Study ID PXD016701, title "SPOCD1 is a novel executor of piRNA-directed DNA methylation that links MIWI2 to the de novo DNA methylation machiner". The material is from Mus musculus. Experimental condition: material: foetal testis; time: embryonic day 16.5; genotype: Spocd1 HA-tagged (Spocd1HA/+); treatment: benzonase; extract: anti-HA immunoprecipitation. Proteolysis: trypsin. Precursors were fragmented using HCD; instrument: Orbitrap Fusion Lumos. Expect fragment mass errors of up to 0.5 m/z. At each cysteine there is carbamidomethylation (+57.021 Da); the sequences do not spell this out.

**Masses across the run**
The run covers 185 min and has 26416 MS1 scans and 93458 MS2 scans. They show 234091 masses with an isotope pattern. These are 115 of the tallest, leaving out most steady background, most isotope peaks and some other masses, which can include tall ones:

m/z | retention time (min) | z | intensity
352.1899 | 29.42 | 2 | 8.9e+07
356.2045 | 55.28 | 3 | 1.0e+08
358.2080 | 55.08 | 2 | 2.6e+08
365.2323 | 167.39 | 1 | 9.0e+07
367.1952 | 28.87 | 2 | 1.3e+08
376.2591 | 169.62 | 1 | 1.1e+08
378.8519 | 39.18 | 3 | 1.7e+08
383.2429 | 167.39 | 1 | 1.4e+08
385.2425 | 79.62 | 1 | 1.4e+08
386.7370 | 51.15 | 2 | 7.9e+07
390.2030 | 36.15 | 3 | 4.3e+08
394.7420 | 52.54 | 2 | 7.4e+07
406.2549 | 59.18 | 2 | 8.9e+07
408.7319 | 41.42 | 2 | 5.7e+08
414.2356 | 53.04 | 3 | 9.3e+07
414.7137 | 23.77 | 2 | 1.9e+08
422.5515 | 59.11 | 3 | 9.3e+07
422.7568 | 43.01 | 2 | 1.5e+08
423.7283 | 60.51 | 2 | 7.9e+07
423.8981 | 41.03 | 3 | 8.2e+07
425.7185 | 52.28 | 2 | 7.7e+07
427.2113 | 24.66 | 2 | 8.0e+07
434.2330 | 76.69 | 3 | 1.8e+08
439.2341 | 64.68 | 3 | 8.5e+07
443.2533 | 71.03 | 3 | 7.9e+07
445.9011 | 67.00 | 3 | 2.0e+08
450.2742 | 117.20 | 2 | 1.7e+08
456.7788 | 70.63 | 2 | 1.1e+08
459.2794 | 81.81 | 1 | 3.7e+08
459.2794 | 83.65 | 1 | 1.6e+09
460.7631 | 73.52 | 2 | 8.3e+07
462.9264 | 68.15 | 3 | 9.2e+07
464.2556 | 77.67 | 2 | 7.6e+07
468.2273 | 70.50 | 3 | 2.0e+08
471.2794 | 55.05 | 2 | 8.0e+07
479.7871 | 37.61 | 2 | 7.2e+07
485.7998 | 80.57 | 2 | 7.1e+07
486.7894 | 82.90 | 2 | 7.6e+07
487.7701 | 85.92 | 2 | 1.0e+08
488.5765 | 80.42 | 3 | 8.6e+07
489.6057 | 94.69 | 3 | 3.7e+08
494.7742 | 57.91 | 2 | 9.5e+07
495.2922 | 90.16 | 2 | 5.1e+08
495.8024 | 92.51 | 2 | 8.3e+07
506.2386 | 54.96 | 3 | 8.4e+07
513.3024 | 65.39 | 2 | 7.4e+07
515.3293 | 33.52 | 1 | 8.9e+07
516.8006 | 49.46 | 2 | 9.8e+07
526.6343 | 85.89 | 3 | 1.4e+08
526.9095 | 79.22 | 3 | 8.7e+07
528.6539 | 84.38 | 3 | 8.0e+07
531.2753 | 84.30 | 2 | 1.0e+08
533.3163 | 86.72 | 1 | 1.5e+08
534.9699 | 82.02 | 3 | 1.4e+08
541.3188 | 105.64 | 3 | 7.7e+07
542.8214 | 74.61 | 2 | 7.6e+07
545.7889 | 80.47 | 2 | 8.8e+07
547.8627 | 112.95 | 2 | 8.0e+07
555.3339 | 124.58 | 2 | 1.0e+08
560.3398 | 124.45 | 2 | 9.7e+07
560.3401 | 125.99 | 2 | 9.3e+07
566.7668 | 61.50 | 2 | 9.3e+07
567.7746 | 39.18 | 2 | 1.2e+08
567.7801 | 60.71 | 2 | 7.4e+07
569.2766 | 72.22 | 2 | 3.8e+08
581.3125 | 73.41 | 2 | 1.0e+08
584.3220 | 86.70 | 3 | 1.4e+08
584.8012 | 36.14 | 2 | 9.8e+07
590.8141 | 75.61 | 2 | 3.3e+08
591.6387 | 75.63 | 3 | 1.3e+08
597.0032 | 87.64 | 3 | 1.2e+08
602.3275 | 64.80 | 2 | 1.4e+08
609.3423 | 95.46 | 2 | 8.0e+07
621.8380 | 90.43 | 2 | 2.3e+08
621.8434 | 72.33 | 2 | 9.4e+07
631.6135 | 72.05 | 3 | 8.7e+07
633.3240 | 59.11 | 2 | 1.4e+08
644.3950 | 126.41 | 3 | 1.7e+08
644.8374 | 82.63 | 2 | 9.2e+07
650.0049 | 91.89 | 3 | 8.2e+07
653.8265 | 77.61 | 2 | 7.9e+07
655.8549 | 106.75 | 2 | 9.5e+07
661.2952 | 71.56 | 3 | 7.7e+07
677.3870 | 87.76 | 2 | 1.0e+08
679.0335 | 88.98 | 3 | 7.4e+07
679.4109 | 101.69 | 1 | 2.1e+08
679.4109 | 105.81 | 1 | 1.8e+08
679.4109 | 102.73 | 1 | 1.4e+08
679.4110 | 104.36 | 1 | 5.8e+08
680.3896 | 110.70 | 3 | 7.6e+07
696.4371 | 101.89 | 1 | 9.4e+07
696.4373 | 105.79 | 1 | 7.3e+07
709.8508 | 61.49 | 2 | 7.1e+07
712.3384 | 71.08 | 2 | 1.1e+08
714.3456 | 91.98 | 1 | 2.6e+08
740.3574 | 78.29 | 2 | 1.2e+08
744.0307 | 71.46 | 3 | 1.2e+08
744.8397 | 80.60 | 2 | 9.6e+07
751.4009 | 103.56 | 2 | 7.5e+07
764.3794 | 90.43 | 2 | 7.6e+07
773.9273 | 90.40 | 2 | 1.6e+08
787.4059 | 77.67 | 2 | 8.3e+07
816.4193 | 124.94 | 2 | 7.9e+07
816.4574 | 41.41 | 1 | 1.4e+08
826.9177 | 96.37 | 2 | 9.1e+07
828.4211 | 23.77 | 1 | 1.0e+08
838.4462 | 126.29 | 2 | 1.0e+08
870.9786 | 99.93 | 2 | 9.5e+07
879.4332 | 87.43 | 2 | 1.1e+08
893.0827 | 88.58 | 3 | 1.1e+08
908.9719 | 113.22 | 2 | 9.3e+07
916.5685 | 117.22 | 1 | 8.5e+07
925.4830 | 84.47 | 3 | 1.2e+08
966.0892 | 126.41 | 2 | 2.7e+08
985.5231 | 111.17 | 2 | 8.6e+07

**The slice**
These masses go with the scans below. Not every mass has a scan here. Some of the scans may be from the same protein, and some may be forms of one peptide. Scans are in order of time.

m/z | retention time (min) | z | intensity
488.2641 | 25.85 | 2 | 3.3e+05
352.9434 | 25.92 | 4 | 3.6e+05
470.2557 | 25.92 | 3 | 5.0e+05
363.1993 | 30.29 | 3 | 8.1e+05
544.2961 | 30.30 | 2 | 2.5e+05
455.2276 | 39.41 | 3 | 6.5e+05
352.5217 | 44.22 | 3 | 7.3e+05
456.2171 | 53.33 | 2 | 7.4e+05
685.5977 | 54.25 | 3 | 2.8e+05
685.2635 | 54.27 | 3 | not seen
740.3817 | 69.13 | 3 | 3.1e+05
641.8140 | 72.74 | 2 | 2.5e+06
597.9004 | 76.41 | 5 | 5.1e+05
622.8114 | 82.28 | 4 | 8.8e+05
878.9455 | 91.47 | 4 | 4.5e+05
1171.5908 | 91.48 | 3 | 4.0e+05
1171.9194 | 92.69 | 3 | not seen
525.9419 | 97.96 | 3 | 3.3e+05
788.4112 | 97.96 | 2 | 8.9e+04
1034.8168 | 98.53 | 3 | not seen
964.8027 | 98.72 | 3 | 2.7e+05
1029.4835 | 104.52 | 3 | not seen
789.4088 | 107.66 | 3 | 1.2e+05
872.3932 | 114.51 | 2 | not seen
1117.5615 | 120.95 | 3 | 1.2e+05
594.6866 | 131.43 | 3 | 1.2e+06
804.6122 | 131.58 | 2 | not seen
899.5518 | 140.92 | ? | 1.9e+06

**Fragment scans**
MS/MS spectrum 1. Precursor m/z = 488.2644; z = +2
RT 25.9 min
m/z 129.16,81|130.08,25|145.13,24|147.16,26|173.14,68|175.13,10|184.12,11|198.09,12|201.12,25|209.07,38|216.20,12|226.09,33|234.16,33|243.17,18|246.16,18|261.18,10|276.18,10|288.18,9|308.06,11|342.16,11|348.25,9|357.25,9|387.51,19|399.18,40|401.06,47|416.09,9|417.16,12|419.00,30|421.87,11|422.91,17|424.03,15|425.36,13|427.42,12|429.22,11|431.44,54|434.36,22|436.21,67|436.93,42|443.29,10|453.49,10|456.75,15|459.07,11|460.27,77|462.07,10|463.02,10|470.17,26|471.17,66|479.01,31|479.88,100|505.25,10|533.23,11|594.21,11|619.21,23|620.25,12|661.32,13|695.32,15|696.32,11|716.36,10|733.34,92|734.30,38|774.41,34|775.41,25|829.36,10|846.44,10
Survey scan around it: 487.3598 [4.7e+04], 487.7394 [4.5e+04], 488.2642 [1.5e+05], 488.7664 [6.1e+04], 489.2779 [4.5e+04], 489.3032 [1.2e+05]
Shortlist:
1. NKNNASLSK, probability 0.99
Ions assigned:
129.16,y1-H2O
147.16,y1
226.09,b2-NH3
234.16,y2
243.17,b2
357.25,b3
417.16,y4-NH3
431.44,y8 2+
434.36,y4
471.17,b4
479.01,prec-H2O 2+
505.25,y5
619.21,y6
620.25,y6 isotope
716.36,y7-NH3
733.34,y7
734.30,y7 isotope
829.36,b8

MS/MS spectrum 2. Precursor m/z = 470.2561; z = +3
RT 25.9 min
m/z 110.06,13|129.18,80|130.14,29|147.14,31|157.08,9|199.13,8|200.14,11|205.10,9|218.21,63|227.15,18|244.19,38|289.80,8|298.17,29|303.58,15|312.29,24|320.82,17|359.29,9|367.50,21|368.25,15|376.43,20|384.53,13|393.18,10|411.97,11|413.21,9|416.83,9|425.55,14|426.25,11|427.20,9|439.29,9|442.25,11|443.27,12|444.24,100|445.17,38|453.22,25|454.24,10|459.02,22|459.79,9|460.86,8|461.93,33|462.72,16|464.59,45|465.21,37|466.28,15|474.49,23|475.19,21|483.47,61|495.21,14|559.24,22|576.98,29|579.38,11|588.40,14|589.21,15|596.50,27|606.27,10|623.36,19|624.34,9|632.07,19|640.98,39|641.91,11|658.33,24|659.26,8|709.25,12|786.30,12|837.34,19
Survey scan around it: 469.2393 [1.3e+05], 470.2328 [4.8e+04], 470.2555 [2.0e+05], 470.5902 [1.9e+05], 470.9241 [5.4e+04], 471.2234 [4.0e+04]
Shortlist:
1. KKTQHQVDPEAK, probability 0.99
Ions assigned:
110.06,imm H
129.18,b2 2+ or y1-H2O
147.14,y1
200.14,y2-H2O
218.21,y2
312.29,b5 2+
376.43,b6 2+
444.24,y4
445.17,y4 isotope
464.59,prec-H2O 3+
483.47,b8 2+
559.24,y5
576.98,y10 2+
596.50,b10 2+
623.36,b5
624.34,b5 isotope
632.07,b11 2+ or y11-H2O 2+
640.98,y11 2+
658.33,y6
659.26,y6 isotope
786.30,y7

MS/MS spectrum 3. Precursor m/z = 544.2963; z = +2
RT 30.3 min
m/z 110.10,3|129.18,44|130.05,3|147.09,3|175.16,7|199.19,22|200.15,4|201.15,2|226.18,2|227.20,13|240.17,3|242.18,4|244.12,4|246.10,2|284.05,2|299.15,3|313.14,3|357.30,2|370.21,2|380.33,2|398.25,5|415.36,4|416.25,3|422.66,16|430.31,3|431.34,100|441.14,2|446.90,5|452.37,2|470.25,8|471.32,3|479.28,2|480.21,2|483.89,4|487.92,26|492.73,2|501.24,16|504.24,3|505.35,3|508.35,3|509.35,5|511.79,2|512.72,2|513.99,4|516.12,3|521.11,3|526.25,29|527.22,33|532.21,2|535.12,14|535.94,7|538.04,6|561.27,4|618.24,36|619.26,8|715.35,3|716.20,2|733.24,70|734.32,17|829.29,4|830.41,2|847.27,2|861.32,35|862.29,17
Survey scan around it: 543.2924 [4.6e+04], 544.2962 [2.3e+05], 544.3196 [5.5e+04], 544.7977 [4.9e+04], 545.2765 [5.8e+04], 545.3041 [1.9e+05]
Shortlist:
1. LLKDGGSNQR, probability 0.99
Ions assigned:
175.16,y1
199.19,a2
227.20,b2
422.66,y8-H2O 2+ or y8-NH3 2+
431.34,y8 2+
452.37,b4-H2O
470.25,b4
471.32,b4 isotope
487.92,y9 2+
504.24,y4
509.35,b5-H2O
527.22,b5
535.12,prec-H2O 2+
561.27,y5
618.24,y6
619.26,y6 isotope
715.35,y7-H2O
733.24,y7
734.32,y7 isotope
861.32,y8
862.29,y8 isotope

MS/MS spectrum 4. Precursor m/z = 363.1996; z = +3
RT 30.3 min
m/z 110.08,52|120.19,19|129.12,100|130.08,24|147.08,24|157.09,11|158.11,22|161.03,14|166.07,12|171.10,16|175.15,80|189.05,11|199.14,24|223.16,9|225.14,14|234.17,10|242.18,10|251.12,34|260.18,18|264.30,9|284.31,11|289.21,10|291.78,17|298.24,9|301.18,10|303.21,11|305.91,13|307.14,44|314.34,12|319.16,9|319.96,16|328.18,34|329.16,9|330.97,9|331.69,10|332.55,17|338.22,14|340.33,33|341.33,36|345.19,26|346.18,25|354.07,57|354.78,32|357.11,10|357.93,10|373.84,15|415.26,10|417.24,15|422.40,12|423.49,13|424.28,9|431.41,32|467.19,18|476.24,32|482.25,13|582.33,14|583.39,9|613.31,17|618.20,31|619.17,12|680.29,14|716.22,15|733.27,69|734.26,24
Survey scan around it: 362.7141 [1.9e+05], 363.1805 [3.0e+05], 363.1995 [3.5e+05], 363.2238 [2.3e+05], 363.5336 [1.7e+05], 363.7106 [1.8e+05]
Same neutral mass as scan 3, at another charge and at about the same time. Recurring here: that scan's y1, y6, y7 and y8 2+.
Shortlist:
1. LLKDGGSNQR, probability 0.99
Ions assigned:
157.09,y1-H2O
175.15,y1
199.14,a2
264.30,b5 2+
303.21,y2
338.22,b3-NH3
417.24,y3
431.41,y8 2+
618.20,y6
619.17,y6 isotope
733.27,y7
734.26,y7 isotope

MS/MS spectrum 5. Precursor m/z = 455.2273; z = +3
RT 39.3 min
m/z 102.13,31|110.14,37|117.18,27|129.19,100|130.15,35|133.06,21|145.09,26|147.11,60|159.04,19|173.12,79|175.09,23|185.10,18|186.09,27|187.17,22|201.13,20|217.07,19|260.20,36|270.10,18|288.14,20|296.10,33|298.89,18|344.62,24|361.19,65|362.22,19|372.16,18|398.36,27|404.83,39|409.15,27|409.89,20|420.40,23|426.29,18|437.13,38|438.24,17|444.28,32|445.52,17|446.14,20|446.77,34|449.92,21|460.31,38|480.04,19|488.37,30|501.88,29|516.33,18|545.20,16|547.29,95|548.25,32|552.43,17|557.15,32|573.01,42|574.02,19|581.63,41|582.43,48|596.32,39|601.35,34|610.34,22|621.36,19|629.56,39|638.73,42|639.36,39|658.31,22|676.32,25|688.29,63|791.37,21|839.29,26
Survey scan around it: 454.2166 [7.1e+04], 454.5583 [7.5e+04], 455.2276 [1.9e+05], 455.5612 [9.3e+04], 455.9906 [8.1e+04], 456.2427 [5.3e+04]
Shortlist:
1. SGGKGGEDESVTLK, probability 0.99
Ions assigned:
145.09,b2
147.11,y1
260.20,y2
344.62,b8 2+
361.19,y3
362.22,y3 isotope
409.15,b9 2+
426.29,b6-H2O or y13 3+
444.28,b6
460.31,y4
547.29,y5
548.25,y5 isotope
581.63,y11 2+
610.34,y12 2+
638.73,y13 2+
676.32,y6
688.29,b8
791.37,y7

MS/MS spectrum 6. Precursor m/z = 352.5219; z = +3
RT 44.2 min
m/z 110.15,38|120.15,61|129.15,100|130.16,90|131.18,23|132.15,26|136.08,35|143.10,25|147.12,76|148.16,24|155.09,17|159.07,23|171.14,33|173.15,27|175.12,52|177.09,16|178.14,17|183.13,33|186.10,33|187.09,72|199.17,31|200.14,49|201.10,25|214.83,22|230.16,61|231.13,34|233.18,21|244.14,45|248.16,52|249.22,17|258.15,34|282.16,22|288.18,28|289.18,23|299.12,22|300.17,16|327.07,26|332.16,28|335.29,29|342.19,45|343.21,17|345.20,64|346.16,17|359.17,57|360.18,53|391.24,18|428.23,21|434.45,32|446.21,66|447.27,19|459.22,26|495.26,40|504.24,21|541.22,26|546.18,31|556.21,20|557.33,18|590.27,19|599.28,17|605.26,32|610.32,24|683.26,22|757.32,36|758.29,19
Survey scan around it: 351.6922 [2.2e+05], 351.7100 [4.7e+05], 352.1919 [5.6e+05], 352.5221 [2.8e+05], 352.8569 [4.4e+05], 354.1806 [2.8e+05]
Shortlist: not identified

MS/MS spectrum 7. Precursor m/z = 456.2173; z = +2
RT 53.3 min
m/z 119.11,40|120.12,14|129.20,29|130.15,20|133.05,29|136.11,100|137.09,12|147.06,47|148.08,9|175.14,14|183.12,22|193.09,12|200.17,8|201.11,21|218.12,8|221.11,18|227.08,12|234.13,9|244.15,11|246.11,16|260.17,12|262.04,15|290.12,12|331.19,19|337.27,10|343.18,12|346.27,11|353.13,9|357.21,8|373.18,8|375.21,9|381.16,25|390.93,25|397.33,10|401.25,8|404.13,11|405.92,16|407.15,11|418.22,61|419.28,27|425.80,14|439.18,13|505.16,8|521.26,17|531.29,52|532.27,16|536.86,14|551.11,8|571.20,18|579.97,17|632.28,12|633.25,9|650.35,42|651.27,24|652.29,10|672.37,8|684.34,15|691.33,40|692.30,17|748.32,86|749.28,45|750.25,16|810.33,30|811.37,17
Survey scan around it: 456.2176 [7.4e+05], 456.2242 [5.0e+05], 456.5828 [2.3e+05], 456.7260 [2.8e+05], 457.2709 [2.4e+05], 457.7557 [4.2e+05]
Shortlist:
1. TCENFIK, probability 0.99
Ions assigned:
147.06,y1
234.13,a2
260.17,y2
262.04,b2
373.18,b3-H2O
505.16,b4
521.26,y4
632.28,y5-H2O
650.35,y5
651.27,y5 isotope
810.33,y6
811.37,y6 isotope

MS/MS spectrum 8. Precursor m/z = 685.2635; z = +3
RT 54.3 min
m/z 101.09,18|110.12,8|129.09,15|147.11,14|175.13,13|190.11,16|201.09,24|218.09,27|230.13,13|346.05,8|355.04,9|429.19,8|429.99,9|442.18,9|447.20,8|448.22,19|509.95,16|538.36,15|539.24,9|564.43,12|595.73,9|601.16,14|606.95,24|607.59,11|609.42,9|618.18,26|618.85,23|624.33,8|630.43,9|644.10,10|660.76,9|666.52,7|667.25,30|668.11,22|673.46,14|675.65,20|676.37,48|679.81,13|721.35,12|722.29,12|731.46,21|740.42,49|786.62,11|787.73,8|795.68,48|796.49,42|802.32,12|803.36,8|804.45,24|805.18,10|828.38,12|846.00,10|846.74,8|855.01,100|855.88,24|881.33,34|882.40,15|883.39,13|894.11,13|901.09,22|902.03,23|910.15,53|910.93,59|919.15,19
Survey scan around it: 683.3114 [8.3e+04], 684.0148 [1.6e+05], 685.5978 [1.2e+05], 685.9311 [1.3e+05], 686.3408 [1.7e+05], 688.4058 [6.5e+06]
Shortlist:
1. GCQTQEDCGHCCICLR, probability 0.99
Ions assigned:
110.12,imm H
175.13,y1
190.11,a2
218.09,b2
346.05,b3
429.19,b4-H2O
447.20,b4
448.22,y3
509.95,y7 2+ or b9-H2O 2+
538.36,y8 2+
618.18,y9 2+
666.52,y15 3+
675.65,y10 2+
721.35,y5
740.42,y11 2+
802.32,b7-NH3
855.01,y13 2+
881.33,y6
882.40,y6 isotope
919.15,y14 2+

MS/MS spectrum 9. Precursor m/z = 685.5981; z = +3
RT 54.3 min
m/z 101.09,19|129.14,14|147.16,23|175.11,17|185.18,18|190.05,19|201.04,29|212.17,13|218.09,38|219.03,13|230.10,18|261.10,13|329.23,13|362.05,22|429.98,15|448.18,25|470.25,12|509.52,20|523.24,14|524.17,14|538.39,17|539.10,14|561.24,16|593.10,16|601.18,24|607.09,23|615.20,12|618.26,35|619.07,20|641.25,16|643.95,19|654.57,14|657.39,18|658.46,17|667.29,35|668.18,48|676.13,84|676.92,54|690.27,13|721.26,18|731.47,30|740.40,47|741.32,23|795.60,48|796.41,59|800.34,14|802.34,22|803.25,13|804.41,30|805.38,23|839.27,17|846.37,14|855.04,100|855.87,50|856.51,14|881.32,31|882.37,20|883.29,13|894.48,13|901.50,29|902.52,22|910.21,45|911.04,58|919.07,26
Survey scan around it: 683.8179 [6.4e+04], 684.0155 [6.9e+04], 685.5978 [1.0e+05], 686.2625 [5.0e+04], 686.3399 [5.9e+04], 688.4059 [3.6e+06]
Shortlist:
1. GCQTQEDCGHCCICLR isolated at M+1, probability 0.99
Ions assigned:
175.11,y1
190.05,a2
218.09,b2
448.18,y3
538.39,y8 2+
561.24,y4
618.26,y9 2+
667.29,b11 2+
676.13,y10 2+
721.26,y5
740.40,y11 2+
804.41,y12 2+
855.04,y13 2+
881.32,y6
882.37,y6 isotope
919.07,y14 2+

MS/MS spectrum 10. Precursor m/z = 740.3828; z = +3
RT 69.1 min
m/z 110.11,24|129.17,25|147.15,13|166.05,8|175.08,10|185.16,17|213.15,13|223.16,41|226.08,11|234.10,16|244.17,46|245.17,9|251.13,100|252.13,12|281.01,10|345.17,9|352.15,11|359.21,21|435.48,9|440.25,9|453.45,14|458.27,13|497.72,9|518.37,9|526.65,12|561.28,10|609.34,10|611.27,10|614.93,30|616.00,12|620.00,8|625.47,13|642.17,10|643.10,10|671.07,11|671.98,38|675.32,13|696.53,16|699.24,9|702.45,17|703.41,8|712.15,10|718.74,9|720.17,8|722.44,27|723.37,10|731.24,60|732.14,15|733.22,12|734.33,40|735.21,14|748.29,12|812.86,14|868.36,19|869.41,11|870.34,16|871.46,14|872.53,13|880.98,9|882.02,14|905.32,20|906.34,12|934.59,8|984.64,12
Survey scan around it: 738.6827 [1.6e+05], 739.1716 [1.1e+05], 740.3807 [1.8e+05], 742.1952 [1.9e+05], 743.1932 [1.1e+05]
Shortlist:
1. LHTNKGDLNLELHCDLTPK isolated at M+1, probability 0.99
Ions assigned:
110.11,imm H
147.15,y1
223.16,a2
244.17,y2
251.13,b2
345.17,y3
352.15,b3
440.25,b8 2+ or y4-H2O
458.27,y4
734.33,prec-H2O 3+
748.29,b7-H2O
812.86,y14 2+
870.34,y7
880.98,b15 2+
984.64,y17 2+

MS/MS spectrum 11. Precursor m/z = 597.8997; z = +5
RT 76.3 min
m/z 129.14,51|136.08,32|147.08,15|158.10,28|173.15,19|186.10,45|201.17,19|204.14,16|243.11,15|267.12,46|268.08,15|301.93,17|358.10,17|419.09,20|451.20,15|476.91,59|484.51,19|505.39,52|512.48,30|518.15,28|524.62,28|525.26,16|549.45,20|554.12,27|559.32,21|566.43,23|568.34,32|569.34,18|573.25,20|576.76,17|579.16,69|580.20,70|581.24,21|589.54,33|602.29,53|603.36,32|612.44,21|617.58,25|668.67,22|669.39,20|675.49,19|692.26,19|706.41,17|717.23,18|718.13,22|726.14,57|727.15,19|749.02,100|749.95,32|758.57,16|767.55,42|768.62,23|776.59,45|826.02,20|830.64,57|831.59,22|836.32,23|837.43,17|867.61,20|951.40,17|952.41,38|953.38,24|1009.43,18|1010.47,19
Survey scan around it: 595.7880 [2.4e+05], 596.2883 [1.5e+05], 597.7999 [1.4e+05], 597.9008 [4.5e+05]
Shortlist:
1. LKTN[Deamidated]HIGHTGYLNTVTVSPDGSLCASGGK, probability 0.50
2. LKTNHIGHTGYLN[Deamidated]TVTVSPDGSLCASGGK, probability 0.20
3. other, probability 0.30
Ions assigned (best match):
129.14,y1-H2O
136.08,imm Y
147.08,y1
186.10,y2-H2O
204.14,y2
243.11,y3-H2O
419.09,y5
518.15,b14 3+
568.34,y12 2+
579.16,y6
612.44,b11 2+
668.67,y14 2+ or b12 2+
692.26,y7
718.13,y15 2+
726.14,b13 2+
767.55,b14-H2O 2+
776.59,b14 2+
836.32,y9
867.61,b16-H2O 2+
951.40,y10

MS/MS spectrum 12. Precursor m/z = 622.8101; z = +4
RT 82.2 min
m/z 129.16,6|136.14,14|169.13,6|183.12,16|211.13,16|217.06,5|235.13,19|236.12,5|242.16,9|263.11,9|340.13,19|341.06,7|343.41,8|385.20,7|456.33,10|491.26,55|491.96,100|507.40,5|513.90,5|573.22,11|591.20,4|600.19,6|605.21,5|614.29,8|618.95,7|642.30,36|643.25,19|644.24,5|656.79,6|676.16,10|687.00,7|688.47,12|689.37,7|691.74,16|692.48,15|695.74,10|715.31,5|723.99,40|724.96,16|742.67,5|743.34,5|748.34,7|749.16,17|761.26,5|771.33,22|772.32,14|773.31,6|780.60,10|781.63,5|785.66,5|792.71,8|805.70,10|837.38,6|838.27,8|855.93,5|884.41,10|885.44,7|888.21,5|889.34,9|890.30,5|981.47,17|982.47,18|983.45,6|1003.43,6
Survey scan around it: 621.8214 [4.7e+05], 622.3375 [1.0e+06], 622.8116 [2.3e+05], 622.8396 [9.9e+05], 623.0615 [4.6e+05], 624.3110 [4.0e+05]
Shortlist:
1. SCHNTLTNIAMRP[Oxidation]GLEGYALPR isolated at M+1, probability 0.50
2. SCHNTLTNIAM[Oxidation]RPGLEGYALPR isolated at M+1, probability 0.45
Ions assigned (best match):
136.14,imm Y
456.33,y4
600.19,b5
676.16,y6
688.47,y12 2+
723.99,y13 2+
780.60,y14 2+
785.66,b14 2+
837.38,y15 2+
888.21,y16 2+

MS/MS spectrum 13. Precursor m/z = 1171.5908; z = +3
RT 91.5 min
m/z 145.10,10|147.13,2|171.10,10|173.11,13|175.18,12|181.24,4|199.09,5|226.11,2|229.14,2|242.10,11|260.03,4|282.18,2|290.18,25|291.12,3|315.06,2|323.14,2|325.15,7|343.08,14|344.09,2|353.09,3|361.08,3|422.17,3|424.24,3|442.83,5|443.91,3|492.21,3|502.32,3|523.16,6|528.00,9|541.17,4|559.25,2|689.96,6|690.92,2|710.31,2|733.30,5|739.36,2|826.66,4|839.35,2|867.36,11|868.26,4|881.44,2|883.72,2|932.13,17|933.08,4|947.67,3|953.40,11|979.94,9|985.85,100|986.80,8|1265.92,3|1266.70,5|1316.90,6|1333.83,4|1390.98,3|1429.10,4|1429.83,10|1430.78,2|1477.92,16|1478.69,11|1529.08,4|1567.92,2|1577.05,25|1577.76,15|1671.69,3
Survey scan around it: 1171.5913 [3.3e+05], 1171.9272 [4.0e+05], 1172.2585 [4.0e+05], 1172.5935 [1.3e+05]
Shortlist:
1. TASTPTPPQTGGSLEPQPNGESPQVAVIIRPDDR, probability 0.99
Ions assigned:
145.10,a2
173.11,b2
175.18,y1
242.10,b3-H2O
260.03,b3
290.18,y2
343.08,b4-H2O
361.08,b4
442.83,y7 2+
502.32,y4
528.00,y9 2+
541.17,b6-H2O
559.25,b6
689.96,y12 2+
867.36,y7-NH3
868.26,y7-NH3 isotope
881.44,b9
883.72,y16 2+
932.13,y17 2+
953.40,y27 3+
979.94,y28-H2O 3+ or y28-NH3 3+
985.85,y28 3+
1316.90,y25 2+
1429.10,y27 2+
1477.92,y28 2+
1567.92,y30-H2O 2+
1577.05,y30 2+
1577.76,y14-NH3

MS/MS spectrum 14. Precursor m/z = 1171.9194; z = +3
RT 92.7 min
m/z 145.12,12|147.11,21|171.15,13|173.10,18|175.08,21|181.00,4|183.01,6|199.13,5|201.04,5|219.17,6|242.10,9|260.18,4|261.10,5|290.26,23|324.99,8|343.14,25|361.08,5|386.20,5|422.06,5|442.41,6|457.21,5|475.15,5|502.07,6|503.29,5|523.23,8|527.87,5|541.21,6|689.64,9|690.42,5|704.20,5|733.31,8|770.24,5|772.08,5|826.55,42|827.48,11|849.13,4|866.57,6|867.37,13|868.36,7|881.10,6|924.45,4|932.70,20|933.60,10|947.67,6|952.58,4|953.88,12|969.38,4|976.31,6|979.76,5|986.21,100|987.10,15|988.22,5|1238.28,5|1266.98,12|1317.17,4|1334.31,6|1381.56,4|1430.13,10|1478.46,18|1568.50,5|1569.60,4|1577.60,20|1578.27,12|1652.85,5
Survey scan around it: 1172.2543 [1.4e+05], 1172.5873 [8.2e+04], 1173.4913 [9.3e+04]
Relative to scan 13, this peptide measures about 0.99 Da heavier. Recurring here: that scan's b4, y1, y2, y4, y9 2+, y25 2+, y27 3+ and y28 3+.
Shortlist:
1. TASTPTPPQTGGSLEPQPN[Deamidated]GESPQVAVIIRPDDR, probability 0.98
Ions assigned:
145.12,a2
173.10,b2
175.08,y1
242.10,b3-H2O
260.18,b3
290.26,y2
343.14,b4-H2O
361.08,b4
386.20,y6 2+
502.07,y4
527.87,y9 2+
541.21,b6-H2O
866.57,y7-H2O
867.37,y7-NH3
868.36,y7-NH3 isotope
932.70,y17 2+
953.88,y27 3+
986.21,y28 3+
1238.28,y23 2+
1266.98,y24 2+
1317.17,y25 2+
1430.13,y27 2+
1478.46,y28 2+
1577.60,y30 2+

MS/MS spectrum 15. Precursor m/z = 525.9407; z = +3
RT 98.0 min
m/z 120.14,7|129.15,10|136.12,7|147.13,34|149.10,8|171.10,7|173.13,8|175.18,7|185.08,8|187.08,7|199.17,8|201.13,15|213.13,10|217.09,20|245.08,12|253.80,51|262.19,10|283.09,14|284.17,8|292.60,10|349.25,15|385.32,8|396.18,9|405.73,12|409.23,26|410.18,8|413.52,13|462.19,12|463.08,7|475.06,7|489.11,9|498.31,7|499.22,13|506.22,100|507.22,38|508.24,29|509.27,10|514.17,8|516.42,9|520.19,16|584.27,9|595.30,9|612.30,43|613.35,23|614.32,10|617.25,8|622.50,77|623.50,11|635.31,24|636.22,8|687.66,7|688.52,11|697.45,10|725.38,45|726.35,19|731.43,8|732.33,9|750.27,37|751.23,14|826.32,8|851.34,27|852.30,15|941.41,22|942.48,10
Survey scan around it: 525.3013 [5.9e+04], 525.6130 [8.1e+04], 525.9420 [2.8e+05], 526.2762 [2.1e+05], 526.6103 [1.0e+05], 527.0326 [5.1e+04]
Shortlist:
1. NLRDLLTDEPFSR, probability 0.99
Ions assigned:
120.14,imm F
175.18,y1
245.08,y2-NH3
253.80,y4 2+
262.19,y2
409.23,y3
410.18,y3 isotope
462.19,b8-H2O 2+
499.22,b4
506.22,y4
507.22,y4 isotope
520.19,prec-H2O 3+
584.27,b10 2+ or a5
595.30,b5-NH3
612.30,b5
617.25,y5-H2O
635.31,y5
636.22,y5 isotope
725.38,b6
726.35,b6 isotope
731.43,y12 2+
732.33,y6-H2O
750.27,y6
751.23,y6 isotope
826.32,b7
851.34,y7
852.30,y7 isotope
941.41,b8
942.48,b8 isotope

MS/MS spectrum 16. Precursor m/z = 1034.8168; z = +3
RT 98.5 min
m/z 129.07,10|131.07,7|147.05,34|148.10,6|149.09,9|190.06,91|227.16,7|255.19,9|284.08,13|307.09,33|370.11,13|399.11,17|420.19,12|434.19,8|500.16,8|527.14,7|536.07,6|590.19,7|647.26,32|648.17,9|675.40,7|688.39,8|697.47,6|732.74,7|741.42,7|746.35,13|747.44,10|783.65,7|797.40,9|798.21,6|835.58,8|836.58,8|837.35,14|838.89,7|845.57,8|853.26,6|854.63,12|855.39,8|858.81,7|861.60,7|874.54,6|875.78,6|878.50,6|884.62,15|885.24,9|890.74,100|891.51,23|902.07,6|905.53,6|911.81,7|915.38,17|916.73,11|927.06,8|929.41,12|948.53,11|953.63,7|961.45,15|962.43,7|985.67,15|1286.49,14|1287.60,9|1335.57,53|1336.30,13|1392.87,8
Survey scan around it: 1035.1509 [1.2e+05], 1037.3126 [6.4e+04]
Shortlist:
1. [Acetyl]-M[Oxidation]EDPGEDTSIHRLEGTSLDSQVGGLICK, probability 0.99
Ions assigned:
129.07,y1-H2O
147.05,y1
190.06,b1
307.09,y2
420.19,y3
434.19,b3
590.19,y5
647.26,y6
648.17,y6 isotope
746.35,y7
838.89,y16 2+
874.54,y8
890.74,y25 3+
916.73,y17 2+
948.53,b17-H2O 2+
961.45,y9
962.43,y9 isotope
985.67,y18 2+
1286.49,y24 2+
1335.57,y25 2+
1392.87,y26 2+

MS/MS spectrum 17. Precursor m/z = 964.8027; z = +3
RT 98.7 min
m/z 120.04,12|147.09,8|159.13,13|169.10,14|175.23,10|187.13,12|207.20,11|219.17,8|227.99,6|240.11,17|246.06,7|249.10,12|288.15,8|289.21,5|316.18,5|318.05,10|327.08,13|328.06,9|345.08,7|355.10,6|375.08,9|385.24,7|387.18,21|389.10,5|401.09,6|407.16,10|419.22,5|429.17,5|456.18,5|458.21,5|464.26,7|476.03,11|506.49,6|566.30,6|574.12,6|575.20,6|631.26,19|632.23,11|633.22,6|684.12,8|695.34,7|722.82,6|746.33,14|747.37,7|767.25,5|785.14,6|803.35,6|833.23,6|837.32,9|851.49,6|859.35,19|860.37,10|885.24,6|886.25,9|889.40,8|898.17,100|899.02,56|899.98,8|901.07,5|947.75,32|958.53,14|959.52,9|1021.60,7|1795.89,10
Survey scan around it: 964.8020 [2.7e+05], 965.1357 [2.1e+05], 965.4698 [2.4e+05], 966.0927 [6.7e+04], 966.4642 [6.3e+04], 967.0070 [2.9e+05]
Shortlist:
1. VSASFTSTAM[Oxidation]VPETTHEAAVIDEDVLR, probability 0.99
Ions assigned:
120.04,imm F
159.13,a2
169.10,b2-H2O
175.23,y1
187.13,b2
240.11,b3-H2O
288.15,y2
316.18,y5 2+
327.08,b4-H2O
345.08,b4
387.18,y3
464.26,a5
575.20,b6-H2O
631.26,y5
684.12,y12 2+
746.33,y6
747.37,y6 isotope
785.14,y14 2+
859.35,y7
860.37,y7 isotope
889.40,y16-NH3 2+ or y16-H2O 2+
898.17,y16 2+
947.75,y17 2+
958.53,y8
959.52,y8 isotope

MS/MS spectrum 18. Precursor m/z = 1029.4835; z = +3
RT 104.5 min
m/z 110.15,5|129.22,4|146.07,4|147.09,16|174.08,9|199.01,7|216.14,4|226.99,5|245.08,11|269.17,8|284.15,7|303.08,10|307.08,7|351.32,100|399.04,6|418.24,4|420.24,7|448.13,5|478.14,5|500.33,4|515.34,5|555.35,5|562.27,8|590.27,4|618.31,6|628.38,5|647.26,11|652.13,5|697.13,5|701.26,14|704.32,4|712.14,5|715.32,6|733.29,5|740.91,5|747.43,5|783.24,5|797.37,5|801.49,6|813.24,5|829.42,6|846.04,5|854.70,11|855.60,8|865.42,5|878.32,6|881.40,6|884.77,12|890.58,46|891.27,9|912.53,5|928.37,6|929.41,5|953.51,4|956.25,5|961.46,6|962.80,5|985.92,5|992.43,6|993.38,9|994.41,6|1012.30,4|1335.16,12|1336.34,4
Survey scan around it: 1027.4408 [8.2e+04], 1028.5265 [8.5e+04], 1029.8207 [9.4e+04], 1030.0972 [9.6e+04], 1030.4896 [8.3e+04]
Relative to scan 16, this peptide measures about 16.00 Da lighter. The peaks in common include scan 16's y1, y2, y3, y5, y6, y9, y25 2+ and y25 3+. Moved by the same mass: that scan's b1 to 174.08, b3 to 418.24.
Shortlist:
1. [Acetyl]-MEDPGEDTSIHRLEGTSLDSQVGGLICK, probability 0.90
Ions assigned:
110.15,imm H
146.07,a1
147.09,y1
174.08,b1
303.08,b2
307.08,y2
351.32,b6 2+
418.24,b3
420.24,y3
590.27,y5
647.26,y6
701.26,b6
884.77,y25-H2O 3+ or y25-NH3 3+
890.58,y25 3+
961.46,y9
1335.16,y25 2+

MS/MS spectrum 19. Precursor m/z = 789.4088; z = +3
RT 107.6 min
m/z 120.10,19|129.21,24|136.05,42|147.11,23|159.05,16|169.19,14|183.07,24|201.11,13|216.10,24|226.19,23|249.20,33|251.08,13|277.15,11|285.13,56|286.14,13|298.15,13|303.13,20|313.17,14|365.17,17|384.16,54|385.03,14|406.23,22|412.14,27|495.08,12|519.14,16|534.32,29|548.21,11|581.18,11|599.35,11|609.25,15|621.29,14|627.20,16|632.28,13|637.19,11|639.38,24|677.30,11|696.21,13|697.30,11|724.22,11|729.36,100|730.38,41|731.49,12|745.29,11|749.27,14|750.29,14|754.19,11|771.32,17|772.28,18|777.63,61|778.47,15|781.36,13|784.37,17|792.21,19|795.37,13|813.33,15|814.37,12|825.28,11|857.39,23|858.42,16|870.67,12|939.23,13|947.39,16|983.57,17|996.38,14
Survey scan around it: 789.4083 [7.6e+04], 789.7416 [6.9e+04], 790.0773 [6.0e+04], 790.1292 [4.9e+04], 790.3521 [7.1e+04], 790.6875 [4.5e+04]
Shortlist:
1. SQSVPGAWPGASPLSSQPLLGSSR, probability 0.90
Ions assigned:
159.05,imm W
216.10,b2
285.13,b3-H2O
303.13,b3
384.16,b4-H2O
385.03,b4-H2O isotope
406.23,y4
599.35,a7
621.29,y12 2+
632.28,y6
729.36,y7
730.38,y7 isotope
777.63,y16 2+
795.37,b8-H2O
813.33,b8
857.39,y8
858.42,y8 isotope
870.67,y17 2+

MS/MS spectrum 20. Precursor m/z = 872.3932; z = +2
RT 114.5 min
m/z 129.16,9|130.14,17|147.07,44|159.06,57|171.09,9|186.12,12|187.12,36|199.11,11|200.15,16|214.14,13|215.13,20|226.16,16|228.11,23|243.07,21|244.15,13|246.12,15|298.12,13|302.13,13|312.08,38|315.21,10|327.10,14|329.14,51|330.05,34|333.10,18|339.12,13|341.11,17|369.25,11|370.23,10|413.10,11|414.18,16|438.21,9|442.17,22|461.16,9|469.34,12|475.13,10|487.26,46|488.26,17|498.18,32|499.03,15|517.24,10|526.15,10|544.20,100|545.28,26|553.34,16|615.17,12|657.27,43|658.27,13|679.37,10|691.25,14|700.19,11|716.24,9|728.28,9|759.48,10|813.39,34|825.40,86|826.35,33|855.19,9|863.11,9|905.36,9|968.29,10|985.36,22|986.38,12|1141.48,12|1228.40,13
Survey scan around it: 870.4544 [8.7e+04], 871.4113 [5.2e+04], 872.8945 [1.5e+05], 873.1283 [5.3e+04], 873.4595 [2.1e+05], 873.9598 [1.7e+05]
Shortlist:
1. [Acetyl]-AESWQDCPALGPGWK, probability 0.99
Ions assigned:
147.07,y1
159.06,imm W
215.13,a2
243.07,b2
302.13,a3
312.08,b3-H2O
333.10,y2
487.26,y4
488.26,y4 isotope
498.18,b4-H2O
526.15,y5-H2O
544.20,y5
545.28,y5 isotope
657.27,y6
658.27,y6 isotope
728.28,y7
825.40,y8
826.35,y8 isotope
985.36,y9
986.38,y9 isotope
1228.40,y11

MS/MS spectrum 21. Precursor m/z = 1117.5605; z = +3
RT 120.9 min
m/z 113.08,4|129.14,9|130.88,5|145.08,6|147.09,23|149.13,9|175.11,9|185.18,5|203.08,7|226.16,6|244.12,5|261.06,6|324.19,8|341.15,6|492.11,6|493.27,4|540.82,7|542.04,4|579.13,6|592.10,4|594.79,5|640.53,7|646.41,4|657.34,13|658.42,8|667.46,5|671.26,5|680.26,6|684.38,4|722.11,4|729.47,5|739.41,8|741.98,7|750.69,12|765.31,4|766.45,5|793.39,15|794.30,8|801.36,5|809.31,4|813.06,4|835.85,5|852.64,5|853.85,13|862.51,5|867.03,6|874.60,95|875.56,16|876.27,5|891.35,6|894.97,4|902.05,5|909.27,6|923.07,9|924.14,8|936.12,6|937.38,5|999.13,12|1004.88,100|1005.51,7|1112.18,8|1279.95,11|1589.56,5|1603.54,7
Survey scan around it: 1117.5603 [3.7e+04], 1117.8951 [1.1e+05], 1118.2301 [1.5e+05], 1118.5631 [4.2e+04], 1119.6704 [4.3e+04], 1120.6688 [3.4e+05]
Shortlist:
1. [Gln->pyro-Glu]-QLDPSRLPGINCGPDFTPSFANLGRPALSNR, probability 0.90
Ions assigned:
145.08,y2 2+
175.11,y1
657.34,y6
680.26,b6
750.69,y14 2+
793.39,b7
794.30,b7 isotope
853.85,y24 3+
867.03,b16-H2O 2+
874.60,y16 2+
923.07,y17-H2O 2+
1004.88,y28 3+
1279.95,y24 2+
1603.54,b15

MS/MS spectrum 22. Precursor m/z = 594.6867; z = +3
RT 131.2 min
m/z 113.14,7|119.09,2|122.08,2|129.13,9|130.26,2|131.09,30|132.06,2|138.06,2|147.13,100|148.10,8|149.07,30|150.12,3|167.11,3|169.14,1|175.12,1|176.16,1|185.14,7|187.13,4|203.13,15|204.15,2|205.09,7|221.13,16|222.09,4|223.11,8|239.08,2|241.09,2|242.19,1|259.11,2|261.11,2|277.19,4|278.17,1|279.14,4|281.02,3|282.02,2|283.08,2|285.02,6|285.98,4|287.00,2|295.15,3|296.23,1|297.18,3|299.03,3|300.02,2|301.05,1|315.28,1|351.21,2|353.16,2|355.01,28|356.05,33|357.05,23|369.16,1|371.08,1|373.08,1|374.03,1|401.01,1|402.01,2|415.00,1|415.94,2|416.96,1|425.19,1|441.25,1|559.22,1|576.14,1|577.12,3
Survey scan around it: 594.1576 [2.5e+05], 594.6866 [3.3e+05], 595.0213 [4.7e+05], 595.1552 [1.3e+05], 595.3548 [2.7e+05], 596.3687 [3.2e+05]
Shortlist: none found

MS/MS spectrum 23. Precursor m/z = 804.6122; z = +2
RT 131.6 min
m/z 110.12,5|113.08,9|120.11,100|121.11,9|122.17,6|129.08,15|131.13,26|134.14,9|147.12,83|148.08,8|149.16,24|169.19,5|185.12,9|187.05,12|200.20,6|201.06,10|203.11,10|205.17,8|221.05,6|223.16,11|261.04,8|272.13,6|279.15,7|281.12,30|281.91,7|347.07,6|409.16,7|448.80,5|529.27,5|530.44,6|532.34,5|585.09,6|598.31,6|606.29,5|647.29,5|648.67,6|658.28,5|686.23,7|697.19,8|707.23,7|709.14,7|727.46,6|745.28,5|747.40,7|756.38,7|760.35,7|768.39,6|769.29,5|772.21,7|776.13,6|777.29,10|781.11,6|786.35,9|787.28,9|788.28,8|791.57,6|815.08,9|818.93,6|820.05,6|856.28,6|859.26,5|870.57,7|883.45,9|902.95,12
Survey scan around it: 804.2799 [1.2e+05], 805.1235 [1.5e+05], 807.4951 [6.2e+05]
Shortlist: unidentified

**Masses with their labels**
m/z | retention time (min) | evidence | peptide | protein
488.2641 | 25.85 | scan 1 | NKNNASLSK | Gigyf2
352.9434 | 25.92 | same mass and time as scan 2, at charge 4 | KKTQHQVDPEAK | Ppil2
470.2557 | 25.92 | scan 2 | KKTQHQVDPEAK | Ppil2
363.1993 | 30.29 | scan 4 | LLKDGGSNQR | Eif4g1
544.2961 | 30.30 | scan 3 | LLKDGGSNQR | Eif4g1
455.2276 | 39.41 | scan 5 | SGGKGGEDESVTLK | Arhgap26
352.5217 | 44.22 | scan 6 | unassigned | -
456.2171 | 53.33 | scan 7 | TCENFIK | Ppil2
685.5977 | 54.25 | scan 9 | GCQTQEDCGHCCICLR isolated at M+1 | Mbd1
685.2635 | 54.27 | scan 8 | GCQTQEDCGHCCICLR | Mbd1
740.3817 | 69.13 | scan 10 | LHTNKGDLNLELHCDLTPK isolated at M+1 | Ppil2
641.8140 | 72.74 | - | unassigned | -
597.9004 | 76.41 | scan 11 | LKTN[Deamidated]HIGHTGYLNTVTVSPDGSLCASGGK (uncertain) | Rack1, if the peptide is right
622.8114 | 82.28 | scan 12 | SCHNTLTNIAMRP[Oxidation]GLEGYALPR isolated at M+1 (site uncertain) | Mcm5
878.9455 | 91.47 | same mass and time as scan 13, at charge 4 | TASTPTPPQTGGSLEPQPNGESPQVAVIIRPDDR | Eif4g1
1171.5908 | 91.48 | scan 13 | TASTPTPPQTGGSLEPQPNGESPQVAVIIRPDDR | Eif4g1
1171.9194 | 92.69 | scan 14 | TASTPTPPQTGGSLEPQPN[Deamidated]GESPQVAVIIRPDDR | Eif4g1
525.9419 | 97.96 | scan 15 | NLRDLLTDEPFSR | Ppil2
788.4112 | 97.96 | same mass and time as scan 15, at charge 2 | NLRDLLTDEPFSR | Ppil2
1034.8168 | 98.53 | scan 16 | [Acetyl]-M[Oxidation]EDPGEDTSIHRLEGTSLDSQVGGLICK | Dhx38
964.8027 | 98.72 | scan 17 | VSASFTSTAM[Oxidation]VPETTHEAAVIDEDVLR | Ppil2
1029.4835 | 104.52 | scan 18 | [Acetyl]-MEDPGEDTSIHRLEGTSLDSQVGGLICK | Dhx38
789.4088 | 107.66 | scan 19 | SQSVPGAWPGASPLSSQPLLGSSR | Tns1
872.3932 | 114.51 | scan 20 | [Acetyl]-AESWQDCPALGPGWK | Mbd1
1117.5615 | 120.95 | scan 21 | [Gln->pyro-Glu]-QLDPSRLPGINCGPDFTPSFANLGRPALSNR | Eif4g1
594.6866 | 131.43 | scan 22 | unassigned | -
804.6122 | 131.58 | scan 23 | unassigned | -
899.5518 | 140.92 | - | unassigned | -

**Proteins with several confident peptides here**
- Scans 2, 7, 10, 15 and 17: 5 peptides of RING-type E3 ubiquitin-protein ligase PPIL2 (Ppil2, Q9D787). These scans cover residues 140-152, 246-272, 284-309 and 450-461 of its 521 residues.
- Scans 3, 4, 13, 14 and 21: 3 peptides of Eukaryotic translation initiation factor 4 gamma 1 (Eif4g1, Q6NZJ6). These scans cover residues 209-242, 655-685 and 1450-1459 of its 1600 residues.
- Scans 8, 9 and 20: 2 peptides of Methyl-CpG-binding domain protein 1 (Mbd1, Q9Z2E2). These scans cover residues 2-16 and 248-263 of its 636 residues.